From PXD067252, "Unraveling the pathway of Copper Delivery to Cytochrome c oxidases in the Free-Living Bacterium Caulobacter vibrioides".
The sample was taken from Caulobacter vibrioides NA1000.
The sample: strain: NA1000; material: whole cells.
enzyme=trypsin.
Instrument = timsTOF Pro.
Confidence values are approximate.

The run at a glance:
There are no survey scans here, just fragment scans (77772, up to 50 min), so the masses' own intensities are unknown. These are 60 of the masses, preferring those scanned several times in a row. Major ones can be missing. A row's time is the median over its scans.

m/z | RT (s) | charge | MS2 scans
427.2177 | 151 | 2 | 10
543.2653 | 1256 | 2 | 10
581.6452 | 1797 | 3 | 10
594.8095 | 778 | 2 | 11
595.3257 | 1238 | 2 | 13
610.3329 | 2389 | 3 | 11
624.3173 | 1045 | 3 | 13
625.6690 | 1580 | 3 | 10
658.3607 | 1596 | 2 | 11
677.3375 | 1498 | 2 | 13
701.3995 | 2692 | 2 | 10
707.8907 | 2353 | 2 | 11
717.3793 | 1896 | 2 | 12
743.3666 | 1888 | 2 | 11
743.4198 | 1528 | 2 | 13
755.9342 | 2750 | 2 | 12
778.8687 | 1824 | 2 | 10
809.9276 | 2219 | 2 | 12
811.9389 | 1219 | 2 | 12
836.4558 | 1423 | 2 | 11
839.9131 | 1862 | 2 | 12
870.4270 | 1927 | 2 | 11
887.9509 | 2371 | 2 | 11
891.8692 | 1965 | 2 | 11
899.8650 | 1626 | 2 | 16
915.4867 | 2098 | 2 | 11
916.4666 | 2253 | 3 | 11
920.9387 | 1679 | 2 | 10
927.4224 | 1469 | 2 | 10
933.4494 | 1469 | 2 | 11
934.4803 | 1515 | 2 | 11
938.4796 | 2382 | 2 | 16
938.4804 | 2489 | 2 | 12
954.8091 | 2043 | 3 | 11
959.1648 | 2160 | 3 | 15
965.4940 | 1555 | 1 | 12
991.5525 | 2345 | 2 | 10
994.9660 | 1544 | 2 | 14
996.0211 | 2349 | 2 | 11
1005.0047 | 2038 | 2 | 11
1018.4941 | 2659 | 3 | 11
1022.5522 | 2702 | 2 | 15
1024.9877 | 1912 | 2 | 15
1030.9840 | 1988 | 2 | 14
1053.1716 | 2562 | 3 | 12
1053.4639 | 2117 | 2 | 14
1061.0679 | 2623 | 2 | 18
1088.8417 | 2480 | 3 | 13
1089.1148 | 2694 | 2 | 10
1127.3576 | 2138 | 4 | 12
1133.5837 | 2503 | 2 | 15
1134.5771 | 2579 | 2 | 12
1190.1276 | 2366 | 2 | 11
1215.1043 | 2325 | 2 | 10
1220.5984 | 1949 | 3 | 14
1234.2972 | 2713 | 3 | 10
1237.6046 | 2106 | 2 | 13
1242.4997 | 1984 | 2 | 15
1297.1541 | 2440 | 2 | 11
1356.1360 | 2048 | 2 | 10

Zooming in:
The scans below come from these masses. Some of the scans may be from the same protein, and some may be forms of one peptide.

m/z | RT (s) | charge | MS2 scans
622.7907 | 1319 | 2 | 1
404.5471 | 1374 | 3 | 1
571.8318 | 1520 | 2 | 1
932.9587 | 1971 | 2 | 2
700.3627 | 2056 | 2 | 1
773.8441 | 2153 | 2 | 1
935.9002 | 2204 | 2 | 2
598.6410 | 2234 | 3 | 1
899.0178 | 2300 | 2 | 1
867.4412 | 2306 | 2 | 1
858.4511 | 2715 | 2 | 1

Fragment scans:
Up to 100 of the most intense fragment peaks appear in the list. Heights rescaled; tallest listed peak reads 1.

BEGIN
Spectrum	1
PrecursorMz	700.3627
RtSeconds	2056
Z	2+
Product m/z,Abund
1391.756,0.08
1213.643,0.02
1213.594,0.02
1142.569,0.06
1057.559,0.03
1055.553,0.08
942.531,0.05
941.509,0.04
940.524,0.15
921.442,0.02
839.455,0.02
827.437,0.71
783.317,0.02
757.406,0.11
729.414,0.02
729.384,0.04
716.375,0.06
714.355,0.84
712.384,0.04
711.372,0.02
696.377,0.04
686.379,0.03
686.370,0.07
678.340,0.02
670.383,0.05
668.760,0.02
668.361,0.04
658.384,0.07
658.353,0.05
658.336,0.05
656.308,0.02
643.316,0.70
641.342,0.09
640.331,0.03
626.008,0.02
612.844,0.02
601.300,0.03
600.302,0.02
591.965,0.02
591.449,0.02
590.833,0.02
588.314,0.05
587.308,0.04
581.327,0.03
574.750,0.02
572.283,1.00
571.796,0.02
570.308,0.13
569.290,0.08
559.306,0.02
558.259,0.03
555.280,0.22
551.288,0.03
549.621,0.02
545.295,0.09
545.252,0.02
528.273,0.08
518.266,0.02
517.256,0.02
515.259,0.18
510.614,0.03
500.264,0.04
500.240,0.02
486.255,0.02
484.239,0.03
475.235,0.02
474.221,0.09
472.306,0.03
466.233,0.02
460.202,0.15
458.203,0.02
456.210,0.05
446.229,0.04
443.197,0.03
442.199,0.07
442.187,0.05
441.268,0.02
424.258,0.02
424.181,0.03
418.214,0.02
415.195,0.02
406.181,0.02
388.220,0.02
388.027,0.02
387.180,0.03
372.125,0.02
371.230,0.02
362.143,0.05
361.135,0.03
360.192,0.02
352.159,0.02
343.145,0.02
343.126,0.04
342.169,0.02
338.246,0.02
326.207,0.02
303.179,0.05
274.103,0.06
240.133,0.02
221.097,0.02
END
Candidate: VSASDILAAGPDAGR
Conf.: 99%
Source protein: CHASE2 membrane receptor (CCNA_00635, A0A0H3C5X1)
Fragment annotation: {"b3-H2O": 240.13, "internal-ASD": 274.10, "y3": 303.18, "internal-SASD": 361.14, "b5-H2O": 442.20, "b5": 460.20, "y5": 515.26, "y11++": 528.27, "b6-H2O": 555.28, "y12++": 571.80, "y6": 572.28, "y7": 643.32, "b7-H2O": 668.36, "b7": 686.37, "y8": 714.36, "a8": 729.41, "b8": 757.41, "y9": 827.44, "y10": 940.52, "y11": 1055.55, "y12": 1142.57, "y13": 1213.59}

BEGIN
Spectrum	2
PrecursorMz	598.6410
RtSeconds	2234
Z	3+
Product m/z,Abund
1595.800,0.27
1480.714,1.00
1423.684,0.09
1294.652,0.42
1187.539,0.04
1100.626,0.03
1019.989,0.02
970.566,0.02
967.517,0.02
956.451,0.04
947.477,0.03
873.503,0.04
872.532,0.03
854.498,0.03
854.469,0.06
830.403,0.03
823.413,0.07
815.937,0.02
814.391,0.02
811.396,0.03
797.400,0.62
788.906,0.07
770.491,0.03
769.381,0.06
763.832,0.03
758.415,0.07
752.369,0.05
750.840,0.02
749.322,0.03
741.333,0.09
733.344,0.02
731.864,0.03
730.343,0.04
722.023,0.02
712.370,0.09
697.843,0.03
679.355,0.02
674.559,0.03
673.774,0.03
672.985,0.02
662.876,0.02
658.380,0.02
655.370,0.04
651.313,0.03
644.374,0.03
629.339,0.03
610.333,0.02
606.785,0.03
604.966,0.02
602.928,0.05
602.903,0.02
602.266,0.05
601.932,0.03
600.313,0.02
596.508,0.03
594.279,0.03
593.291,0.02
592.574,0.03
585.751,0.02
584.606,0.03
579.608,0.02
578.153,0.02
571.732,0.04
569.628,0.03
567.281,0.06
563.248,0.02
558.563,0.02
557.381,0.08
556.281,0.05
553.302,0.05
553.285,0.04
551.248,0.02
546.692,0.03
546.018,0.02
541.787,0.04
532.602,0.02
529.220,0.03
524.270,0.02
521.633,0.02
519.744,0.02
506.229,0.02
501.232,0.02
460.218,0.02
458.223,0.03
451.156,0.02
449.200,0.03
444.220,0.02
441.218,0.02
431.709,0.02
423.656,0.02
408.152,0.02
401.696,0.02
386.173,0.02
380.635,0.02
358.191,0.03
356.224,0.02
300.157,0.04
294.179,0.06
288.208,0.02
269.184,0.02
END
Candidate: SIIGEPDREMLSTAFK
Conf.: 90%
Source protein: CHASE2 membrane receptor (CCNA_00635, A0A0H3C5X1)
Fragment annotation: {"y2": 294.18, "internal-IGE": 300.16, "y9++": 541.79, "y5": 553.30, "y15+++": 569.63, "y13-H2O++": 731.86, "y14++": 797.40, "y11": 1294.65, "y12": 1423.68, "y13": 1480.71}

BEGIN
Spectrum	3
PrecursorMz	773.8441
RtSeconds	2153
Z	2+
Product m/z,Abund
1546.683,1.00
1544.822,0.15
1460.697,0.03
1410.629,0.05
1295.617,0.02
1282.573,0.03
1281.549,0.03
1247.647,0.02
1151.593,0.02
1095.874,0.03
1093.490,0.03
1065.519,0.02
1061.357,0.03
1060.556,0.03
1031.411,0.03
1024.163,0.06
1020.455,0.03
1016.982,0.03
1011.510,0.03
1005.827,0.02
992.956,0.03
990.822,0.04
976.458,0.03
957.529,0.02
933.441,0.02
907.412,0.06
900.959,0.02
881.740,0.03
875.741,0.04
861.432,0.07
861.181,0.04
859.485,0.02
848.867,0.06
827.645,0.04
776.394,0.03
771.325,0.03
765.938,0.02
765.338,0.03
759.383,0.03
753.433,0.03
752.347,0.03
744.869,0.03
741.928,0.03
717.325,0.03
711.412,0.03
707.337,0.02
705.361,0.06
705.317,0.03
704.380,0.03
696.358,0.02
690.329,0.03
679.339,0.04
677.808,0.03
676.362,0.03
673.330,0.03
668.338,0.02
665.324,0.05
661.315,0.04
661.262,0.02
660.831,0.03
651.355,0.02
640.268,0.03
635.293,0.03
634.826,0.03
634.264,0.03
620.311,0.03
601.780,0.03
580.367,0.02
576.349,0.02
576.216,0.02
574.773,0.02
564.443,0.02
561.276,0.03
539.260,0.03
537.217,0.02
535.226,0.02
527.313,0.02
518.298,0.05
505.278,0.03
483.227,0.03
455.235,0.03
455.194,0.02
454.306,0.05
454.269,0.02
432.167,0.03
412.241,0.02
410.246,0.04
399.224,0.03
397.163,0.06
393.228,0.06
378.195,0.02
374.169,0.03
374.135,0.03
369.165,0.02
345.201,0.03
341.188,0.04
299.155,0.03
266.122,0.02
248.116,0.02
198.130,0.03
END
Candidate: HGAMGWMEETLER
Conf.: 90%
Source protein: Epoxyqueuosine reductase (queG, A0A0H3CD15)
Fragment annotation: {"b3-H2O": 248.12, "b3": 266.12, "a4": 369.17, "b4": 397.16, "y4": 518.30, "b6": 640.27, "y12++": 705.32, "prec-NH3++": 765.34, "y7": 907.41, "y8": 1093.49, "y10": 1281.55}

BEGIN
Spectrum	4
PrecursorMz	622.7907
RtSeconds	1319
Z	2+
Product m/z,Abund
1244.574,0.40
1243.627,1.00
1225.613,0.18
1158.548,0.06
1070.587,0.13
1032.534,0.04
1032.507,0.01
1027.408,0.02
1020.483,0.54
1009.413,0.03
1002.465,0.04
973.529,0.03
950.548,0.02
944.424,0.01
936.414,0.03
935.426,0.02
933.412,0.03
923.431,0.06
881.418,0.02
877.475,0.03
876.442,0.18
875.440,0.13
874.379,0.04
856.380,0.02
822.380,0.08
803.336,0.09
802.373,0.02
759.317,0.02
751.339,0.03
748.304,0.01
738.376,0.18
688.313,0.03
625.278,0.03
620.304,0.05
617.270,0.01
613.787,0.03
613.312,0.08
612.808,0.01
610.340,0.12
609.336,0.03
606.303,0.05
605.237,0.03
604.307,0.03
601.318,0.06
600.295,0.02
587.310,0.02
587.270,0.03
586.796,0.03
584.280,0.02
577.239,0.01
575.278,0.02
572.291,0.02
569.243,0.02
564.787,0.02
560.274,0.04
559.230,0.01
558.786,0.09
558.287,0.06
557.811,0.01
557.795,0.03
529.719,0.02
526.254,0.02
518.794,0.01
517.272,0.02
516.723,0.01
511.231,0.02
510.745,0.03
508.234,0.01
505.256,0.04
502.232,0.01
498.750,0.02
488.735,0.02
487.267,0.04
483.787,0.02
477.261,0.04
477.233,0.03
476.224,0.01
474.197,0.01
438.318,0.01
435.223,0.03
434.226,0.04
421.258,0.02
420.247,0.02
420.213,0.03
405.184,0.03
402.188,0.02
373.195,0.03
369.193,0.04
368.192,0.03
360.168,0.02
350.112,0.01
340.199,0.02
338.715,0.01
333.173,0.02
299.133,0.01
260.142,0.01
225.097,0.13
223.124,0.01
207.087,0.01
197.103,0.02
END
Candidate: SHPTAMWTDAK
Conf.: 99%
Source protein: Epoxyqueuosine reductase (queG, A0A0H3CD15)
Fragment annotation: {"a2": 197.10, "b2-H2O": 207.09, "b2": 225.10, "y3": 333.17, "b4-H2O": 405.18, "y4": 434.23, "internal-WTDA": 474.20, "b5-H2O": 476.22, "y9-NH3++": 502.23, "y9++": 510.75, "prec-H2O++": 613.79, "y5": 620.30, "b6": 625.28, "internal-PTAMWT": 688.31, "y6": 751.34, "y7": 822.38, "y8": 923.43, "y9-H2O": 1002.47, "b9-H2O": 1009.41, "y9": 1020.48, "prec": 1244.57}

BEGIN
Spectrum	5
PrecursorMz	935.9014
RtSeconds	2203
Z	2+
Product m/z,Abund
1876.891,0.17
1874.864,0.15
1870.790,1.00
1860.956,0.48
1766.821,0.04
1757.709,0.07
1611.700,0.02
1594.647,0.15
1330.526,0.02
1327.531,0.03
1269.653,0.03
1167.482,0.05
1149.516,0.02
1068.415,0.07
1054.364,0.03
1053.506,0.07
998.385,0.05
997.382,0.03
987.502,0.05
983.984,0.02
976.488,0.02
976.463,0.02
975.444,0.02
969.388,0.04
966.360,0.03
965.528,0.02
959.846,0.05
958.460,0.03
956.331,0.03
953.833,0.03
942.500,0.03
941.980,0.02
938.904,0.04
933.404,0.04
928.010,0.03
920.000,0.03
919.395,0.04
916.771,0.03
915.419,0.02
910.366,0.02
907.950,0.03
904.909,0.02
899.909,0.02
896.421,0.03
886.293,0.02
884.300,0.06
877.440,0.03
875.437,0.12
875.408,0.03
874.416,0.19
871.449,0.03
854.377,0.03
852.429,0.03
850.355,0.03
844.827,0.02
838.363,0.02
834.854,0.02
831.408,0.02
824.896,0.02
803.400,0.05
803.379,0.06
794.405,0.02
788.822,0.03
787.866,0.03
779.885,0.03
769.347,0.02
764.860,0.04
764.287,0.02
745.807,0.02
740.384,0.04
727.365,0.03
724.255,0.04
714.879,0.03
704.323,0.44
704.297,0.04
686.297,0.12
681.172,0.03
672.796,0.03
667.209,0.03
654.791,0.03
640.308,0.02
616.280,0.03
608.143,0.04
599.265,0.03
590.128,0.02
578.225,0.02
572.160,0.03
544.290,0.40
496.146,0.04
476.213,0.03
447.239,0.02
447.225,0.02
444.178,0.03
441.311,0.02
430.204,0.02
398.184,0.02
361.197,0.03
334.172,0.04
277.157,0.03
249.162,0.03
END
Candidate: IYGC(cam)DDC(cam)LAVC(cam)PWNK
Conf.: 99%
Source protein: Epoxyqueuosine reductase (queG, A0A0H3CD15)
Fragment annotation: {"a2": 249.16, "b2": 277.16, "b3": 334.17, "internal-PWN": 398.18, "y3-NH3": 430.20, "y3": 447.24, "y4": 544.29, "y5": 704.32, "b6": 724.26, "y13-H2O++": 788.82, "y6": 803.38, "y7": 874.42, "b7": 884.30, "a8": 969.39, "y8": 987.50, "b8": 997.38, "b9": 1068.42, "b10": 1167.48, "b11": 1327.53, "y13": 1594.65, "y14": 1757.71, "prec": 1870.79}

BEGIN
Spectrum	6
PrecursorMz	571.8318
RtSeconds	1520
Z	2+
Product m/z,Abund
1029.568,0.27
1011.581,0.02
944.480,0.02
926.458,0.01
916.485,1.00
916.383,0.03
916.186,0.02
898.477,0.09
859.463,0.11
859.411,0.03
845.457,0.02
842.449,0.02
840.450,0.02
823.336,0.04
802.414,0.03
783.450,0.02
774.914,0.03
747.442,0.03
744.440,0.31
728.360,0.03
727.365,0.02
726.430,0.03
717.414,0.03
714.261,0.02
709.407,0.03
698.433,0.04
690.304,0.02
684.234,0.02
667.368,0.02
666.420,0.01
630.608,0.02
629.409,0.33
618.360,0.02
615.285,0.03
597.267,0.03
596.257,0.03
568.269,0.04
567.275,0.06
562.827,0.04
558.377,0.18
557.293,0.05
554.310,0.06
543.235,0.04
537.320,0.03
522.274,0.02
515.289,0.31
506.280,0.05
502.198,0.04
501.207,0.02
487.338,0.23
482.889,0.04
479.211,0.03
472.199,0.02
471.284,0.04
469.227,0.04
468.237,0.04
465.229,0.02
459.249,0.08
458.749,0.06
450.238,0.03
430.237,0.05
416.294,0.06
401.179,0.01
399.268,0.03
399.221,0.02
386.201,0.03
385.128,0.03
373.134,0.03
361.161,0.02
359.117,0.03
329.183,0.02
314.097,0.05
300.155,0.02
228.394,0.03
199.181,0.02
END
Candidate: LLGDDAAALKR
Conf.: 99%
Source protein: Epoxyqueuosine reductase (queG, A0A0H3CD15)
Fragment annotation: {"a2": 199.18, "internal-DDAA": 373.13, "b4": 399.22, "y3-NH3": 399.27, "y3": 416.29, "y8++": 430.24, "y9-NH3++": 450.24, "y9++": 458.75, "y4": 487.34, "y10-H2O++": 506.28, "y10++": 515.29, "y5": 558.38, "prec-H2O++": 562.83, "b6-H2O": 567.28, "y6": 629.41, "y7-H2O": 726.43, "b8": 727.37, "y7": 744.44, "b9": 840.45, "y8-NH3": 842.45, "y8": 859.46, "y9-H2O": 898.48, "y9": 916.49, "y10": 1029.57}

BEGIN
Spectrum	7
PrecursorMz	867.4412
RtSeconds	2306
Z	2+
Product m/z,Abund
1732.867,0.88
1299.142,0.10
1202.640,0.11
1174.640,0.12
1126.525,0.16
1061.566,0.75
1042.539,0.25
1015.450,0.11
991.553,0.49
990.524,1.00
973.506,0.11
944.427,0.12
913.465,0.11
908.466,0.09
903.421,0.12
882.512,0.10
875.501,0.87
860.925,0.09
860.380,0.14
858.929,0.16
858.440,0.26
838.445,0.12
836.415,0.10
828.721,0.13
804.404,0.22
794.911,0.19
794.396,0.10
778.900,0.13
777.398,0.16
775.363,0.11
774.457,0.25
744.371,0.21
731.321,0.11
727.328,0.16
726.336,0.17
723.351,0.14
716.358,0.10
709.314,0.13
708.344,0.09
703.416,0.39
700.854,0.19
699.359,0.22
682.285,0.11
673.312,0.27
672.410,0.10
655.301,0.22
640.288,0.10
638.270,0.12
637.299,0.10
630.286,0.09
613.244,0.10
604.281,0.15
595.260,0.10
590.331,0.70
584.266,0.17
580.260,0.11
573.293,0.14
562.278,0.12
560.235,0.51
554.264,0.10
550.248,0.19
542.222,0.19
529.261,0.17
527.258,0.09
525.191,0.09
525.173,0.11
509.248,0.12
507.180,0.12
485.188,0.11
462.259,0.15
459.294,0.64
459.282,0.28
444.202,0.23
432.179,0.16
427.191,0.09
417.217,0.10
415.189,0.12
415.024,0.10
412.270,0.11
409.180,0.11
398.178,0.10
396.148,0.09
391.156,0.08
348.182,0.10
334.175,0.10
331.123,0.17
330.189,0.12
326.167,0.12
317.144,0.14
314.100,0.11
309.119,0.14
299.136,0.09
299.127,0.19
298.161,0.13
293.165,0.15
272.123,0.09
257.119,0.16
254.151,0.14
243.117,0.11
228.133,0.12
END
Candidate: GATSQDLADTALMLQAK
Conf.: 99%
Source protein: 3-carboxy-cis,cis-muconate cycloisomerase (CCNA_02493, A0A0H3CC92)
Fragment annotation: {"b4-H2O": 299.14, "b4": 317.14, "internal-SQD": 331.12, "internal-TALM": 417.22, "b5-H2O": 427.19, "y4": 459.29, "b6-H2O": 542.22, "b6": 560.24, "y5": 590.33, "b7-H2O": 655.30, "b7": 673.31, "y13-NH3++": 700.85, "y6": 703.42, "b8-H2O": 726.34, "b8-NH3": 727.33, "y14-NH3++": 744.37, "y7": 774.46, "y15-H2O++": 794.40, "prec-H2O++": 858.44, "prec-NH3++": 858.93, "y8": 875.50, "y9-NH3": 973.51, "y9": 990.52, "y10": 1061.57, "b12-H2O": 1126.53, "y11": 1174.64}

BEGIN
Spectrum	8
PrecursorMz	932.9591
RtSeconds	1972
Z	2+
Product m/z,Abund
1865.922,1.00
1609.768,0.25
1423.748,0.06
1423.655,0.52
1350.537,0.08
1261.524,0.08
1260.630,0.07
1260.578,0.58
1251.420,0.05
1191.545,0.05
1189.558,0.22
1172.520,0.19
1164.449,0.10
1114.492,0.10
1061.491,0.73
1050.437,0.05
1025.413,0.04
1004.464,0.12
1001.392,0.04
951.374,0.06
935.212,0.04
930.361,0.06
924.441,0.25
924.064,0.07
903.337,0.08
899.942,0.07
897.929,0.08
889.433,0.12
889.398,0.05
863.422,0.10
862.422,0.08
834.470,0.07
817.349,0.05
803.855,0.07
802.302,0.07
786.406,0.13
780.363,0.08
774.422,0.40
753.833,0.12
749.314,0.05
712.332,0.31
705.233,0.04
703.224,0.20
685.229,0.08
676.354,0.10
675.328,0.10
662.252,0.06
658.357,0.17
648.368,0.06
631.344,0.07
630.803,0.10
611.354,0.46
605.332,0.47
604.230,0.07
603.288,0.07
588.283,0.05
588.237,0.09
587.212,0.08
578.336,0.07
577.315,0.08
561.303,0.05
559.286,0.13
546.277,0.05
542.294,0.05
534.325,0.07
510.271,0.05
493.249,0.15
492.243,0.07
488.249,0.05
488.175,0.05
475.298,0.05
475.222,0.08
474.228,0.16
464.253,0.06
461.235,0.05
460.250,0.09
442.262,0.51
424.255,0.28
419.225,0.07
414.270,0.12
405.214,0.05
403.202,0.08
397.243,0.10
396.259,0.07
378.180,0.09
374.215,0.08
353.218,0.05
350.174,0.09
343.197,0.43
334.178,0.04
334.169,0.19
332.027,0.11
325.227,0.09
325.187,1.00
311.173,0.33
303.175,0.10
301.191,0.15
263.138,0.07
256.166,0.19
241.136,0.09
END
Candidate: AAISVYAQGDDYHDVIK
Conf.: 99%
Source protein: Epoxyqueuosine reductase (queG, A0A0H3CD15)
Fragment annotation: {"b3": 256.17, "internal-VY": 263.14, "b4-H2O": 325.19, "internal-VYA": 334.18, "b4": 343.20, "internal-SVY": 350.17, "a5": 414.27, "b5-H2O": 424.26, "b5": 442.26, "b6": 605.33, "y5": 611.35, "y11++": 630.80, "b7-H2O": 658.36, "b7": 676.35, "y12++": 712.33, "b14++": 753.83, "y6": 774.42, "b8-H2O": 786.41, "y7": 889.43, "prec-NH3++": 924.44, "y8": 1004.46, "y9": 1061.49, "y10-NH3": 1172.52, "y10": 1189.56, "y11": 1260.58, "y12": 1423.66, "y14": 1609.77}

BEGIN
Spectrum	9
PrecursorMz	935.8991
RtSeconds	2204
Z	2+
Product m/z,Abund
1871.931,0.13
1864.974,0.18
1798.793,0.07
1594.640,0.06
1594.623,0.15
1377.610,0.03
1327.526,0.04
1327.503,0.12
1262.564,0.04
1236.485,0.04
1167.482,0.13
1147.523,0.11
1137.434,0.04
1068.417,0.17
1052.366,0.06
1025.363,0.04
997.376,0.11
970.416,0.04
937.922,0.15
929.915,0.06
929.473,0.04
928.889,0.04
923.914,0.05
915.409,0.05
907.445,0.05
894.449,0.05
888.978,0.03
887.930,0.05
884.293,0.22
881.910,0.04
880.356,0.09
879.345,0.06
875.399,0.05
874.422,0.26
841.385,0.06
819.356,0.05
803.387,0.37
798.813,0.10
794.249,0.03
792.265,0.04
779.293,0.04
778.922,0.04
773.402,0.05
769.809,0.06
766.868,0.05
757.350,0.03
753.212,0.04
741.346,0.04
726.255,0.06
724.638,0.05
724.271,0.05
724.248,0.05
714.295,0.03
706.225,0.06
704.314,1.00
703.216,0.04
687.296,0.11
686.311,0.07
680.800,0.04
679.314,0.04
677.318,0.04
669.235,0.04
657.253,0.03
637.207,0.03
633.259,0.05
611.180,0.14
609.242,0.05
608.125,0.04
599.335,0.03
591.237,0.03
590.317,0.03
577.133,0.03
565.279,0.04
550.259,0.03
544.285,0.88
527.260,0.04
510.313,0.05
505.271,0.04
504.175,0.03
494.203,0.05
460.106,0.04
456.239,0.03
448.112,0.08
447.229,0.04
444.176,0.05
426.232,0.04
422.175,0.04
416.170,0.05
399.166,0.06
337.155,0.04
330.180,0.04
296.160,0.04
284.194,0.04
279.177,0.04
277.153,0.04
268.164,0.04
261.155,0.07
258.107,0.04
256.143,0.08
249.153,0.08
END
The same precursor as scan 5 and at about the same time. The peaks in common include that scan's b10, b11, y3, y4, y5, y6, y7 and y13.
Candidate: IYGC(cam)DDC(cam)LAVC(cam)PWNK
Conf.: 99%
Source protein: Epoxyqueuosine reductase (queG, A0A0H3CD15)
Fragment annotation: {"y2": 261.16, "b2": 277.15, "internal-LAV": 284.19, "y3": 447.23, "internal-GC(cam)DD": 448.11, "b4": 494.20, "internal-DDC(cam)L": 504.18, "y4-NH3": 527.26, "y4": 544.29, "b5": 609.24, "y5-NH3": 687.30, "y5": 704.31, "b6": 724.27, "y6": 803.39, "y7": 874.42, "y14++": 879.35, "b7": 884.29, "b8": 997.38, "b9": 1068.42, "y9": 1147.52, "b10": 1167.48, "y10": 1262.56, "b11": 1327.50, "y11": 1377.61, "y13": 1594.64}

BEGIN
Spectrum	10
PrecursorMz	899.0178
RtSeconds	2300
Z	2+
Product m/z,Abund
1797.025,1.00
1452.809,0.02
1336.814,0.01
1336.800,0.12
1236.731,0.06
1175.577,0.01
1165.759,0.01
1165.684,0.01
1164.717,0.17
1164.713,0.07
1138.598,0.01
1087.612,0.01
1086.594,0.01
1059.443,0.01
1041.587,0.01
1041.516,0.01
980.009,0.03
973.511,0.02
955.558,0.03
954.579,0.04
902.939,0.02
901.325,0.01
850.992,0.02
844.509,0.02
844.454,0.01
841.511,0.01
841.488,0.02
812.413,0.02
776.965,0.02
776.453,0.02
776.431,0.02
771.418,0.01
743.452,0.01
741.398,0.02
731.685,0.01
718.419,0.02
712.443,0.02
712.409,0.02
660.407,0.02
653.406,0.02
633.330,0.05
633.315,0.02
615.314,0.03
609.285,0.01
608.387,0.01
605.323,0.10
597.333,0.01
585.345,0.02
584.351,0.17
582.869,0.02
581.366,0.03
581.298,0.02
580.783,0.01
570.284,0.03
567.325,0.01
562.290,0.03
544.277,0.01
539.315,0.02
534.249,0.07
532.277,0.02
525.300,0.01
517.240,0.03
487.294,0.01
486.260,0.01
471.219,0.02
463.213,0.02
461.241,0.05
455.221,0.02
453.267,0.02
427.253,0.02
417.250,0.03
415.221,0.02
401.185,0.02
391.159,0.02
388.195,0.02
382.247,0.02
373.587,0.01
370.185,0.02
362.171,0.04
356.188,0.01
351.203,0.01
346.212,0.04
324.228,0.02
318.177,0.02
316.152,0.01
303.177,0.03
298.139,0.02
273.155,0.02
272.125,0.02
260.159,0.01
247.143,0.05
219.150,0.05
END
Candidate: VFVDTAPLLEKPLAQR
Conf.: 99%
Source protein: Epoxyqueuosine reductase (queG, A0A0H3CD15)
Fragment annotation: {"a2": 219.15, "b2": 247.14, "internal-VDT-H2O": 298.14, "y2": 303.18, "internal-VDT": 316.15, "internal-PLL": 324.23, "b3": 346.21, "internal-FVD": 362.17, "b4": 461.24, "y4": 487.29, "b5-H2O": 544.28, "b5": 562.29, "y5-NH3": 567.33, "internal-PLLEK": 581.37, "y10++": 582.87, "y5": 584.35, "b6-H2O": 615.31, "b6": 633.33, "b13++": 712.41, "y6": 712.44, "y7": 841.49, "y8": 954.58, "y10": 1164.71, "y12": 1336.80, "prec": 1797.03}

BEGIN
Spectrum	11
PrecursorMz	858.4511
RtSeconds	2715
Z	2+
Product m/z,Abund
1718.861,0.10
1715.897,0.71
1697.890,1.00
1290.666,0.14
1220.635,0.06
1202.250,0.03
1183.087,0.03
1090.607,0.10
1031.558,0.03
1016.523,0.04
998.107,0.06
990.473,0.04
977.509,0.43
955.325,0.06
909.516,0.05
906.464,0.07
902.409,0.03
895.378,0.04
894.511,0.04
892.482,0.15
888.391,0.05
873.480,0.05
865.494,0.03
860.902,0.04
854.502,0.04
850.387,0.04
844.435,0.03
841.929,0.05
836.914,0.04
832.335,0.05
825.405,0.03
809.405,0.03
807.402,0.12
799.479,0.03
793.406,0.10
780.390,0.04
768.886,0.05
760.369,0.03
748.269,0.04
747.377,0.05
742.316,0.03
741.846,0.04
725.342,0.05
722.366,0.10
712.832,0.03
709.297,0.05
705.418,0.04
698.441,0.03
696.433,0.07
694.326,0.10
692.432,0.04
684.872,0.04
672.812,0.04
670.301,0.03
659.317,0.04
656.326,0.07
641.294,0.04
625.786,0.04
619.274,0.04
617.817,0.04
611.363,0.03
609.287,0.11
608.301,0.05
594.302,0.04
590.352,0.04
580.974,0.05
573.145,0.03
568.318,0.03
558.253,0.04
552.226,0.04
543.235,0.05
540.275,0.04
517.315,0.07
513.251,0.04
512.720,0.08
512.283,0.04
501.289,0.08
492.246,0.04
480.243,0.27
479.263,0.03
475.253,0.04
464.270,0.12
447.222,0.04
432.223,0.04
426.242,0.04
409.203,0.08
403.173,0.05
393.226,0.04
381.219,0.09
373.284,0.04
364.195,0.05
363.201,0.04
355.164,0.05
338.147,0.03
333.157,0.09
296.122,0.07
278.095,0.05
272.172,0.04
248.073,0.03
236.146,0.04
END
Candidate: QPSLAELAVLDDAAFR
Conf.: 99%
Source protein: Epoxyqueuosine reductase (queG, A0A0H3CD15)
Fragment annotation: {"b3-NH3": 296.12, "y3": 393.23, "b4-NH3": 409.20, "b4": 426.24, "y4": 464.27, "b5-H2O": 479.26, "b5-NH3": 480.24, "b6-H2O": 608.30, "b6-NH3": 609.29, "y6": 694.33, "b7-NH3": 722.37, "b8-NH3": 793.41, "y7": 807.40, "b9-NH3": 892.48, "y8": 906.46, "b9": 909.52, "y9": 977.51, "y10": 1090.61, "y12": 1290.67}

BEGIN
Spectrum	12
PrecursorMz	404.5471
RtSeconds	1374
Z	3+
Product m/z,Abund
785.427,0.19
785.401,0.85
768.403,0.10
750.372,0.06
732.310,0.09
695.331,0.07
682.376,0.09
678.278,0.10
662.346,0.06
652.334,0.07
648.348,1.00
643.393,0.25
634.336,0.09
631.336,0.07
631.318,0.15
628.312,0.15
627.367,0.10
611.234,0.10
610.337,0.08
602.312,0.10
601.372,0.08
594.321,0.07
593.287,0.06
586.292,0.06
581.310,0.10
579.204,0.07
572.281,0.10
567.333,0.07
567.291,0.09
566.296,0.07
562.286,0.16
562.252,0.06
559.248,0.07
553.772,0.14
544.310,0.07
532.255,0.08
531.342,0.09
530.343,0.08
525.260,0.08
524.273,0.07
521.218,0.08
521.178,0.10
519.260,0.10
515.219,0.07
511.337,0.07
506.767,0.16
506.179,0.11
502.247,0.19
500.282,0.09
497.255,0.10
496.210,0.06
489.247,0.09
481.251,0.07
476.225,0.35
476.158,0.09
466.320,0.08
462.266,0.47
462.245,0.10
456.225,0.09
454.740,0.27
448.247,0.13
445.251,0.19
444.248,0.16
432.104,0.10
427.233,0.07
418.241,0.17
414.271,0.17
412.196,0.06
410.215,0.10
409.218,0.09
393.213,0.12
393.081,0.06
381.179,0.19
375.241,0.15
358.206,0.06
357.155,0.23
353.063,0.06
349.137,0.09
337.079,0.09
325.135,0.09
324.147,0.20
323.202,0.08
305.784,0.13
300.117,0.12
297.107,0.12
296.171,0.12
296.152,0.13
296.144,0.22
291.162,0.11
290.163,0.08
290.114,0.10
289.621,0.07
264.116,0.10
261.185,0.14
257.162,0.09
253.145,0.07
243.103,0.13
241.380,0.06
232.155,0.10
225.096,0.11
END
Candidate: AQNIHWSTVR
Conf.: 99%
Source protein: CHASE2 membrane receptor (CCNA_00635, A0A0H3C5X1)
Fragment annotation: {"y2-NH3": 257.16, "y3-NH3": 358.21, "y3": 375.24, "y6++": 393.21, "b4-H2O": 409.22, "b4": 427.23, "y4-H2O": 444.25, "y4": 462.27, "y8++": 506.77, "b9++": 519.26, "y9-NH3++": 562.29, "y5-NH3": 631.32, "y5": 648.35, "b6": 750.37, "y6": 785.40}

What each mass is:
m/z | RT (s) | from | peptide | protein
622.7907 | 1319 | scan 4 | SHPTAMWTDAK | queG
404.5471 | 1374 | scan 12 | AQNIHWSTVR | CHASE2 membrane receptor (A0A0H3C5X1)
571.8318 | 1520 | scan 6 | LLGDDAAALKR | queG
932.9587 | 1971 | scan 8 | AAISVYAQGDDYHDVIK | queG
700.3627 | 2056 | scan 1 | VSASDILAAGPDAGR | CHASE2 membrane receptor (A0A0H3C5X1)
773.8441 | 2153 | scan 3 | HGAMGWMEETLER | queG
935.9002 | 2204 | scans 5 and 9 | IYGC(cam)DDC(cam)LAVC(cam)PWNK | queG
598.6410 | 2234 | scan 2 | SIIGEPDREMLSTAFK | CHASE2 membrane receptor (A0A0H3C5X1)
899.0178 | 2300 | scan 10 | VFVDTAPLLEKPLAQR | queG
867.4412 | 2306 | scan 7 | GATSQDLADTALMLQAK | 3-carboxy-cis,cis-muconate cycloisomerase (A0A0H3CC92)
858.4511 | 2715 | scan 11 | QPSLAELAVLDDAAFR | queG

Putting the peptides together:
- Scans 1, 2 and 12: 3 peptides of CHASE2 membrane receptor (CCNA_00635, A0A0H3C5X1). These scans cover residues 48-63, 197-206 and 326-340 of its 491 residues.
- Scans 3, 4, 5, 6, 8, 9, 10 and 11: 7 peptides of Epoxyqueuosine reductase (queG, A0A0H3CD15). These scans cover residues 57-69, 71-81, 106-122, 142-157, 249-263, 281-296 and 354-364 of its 376 residues.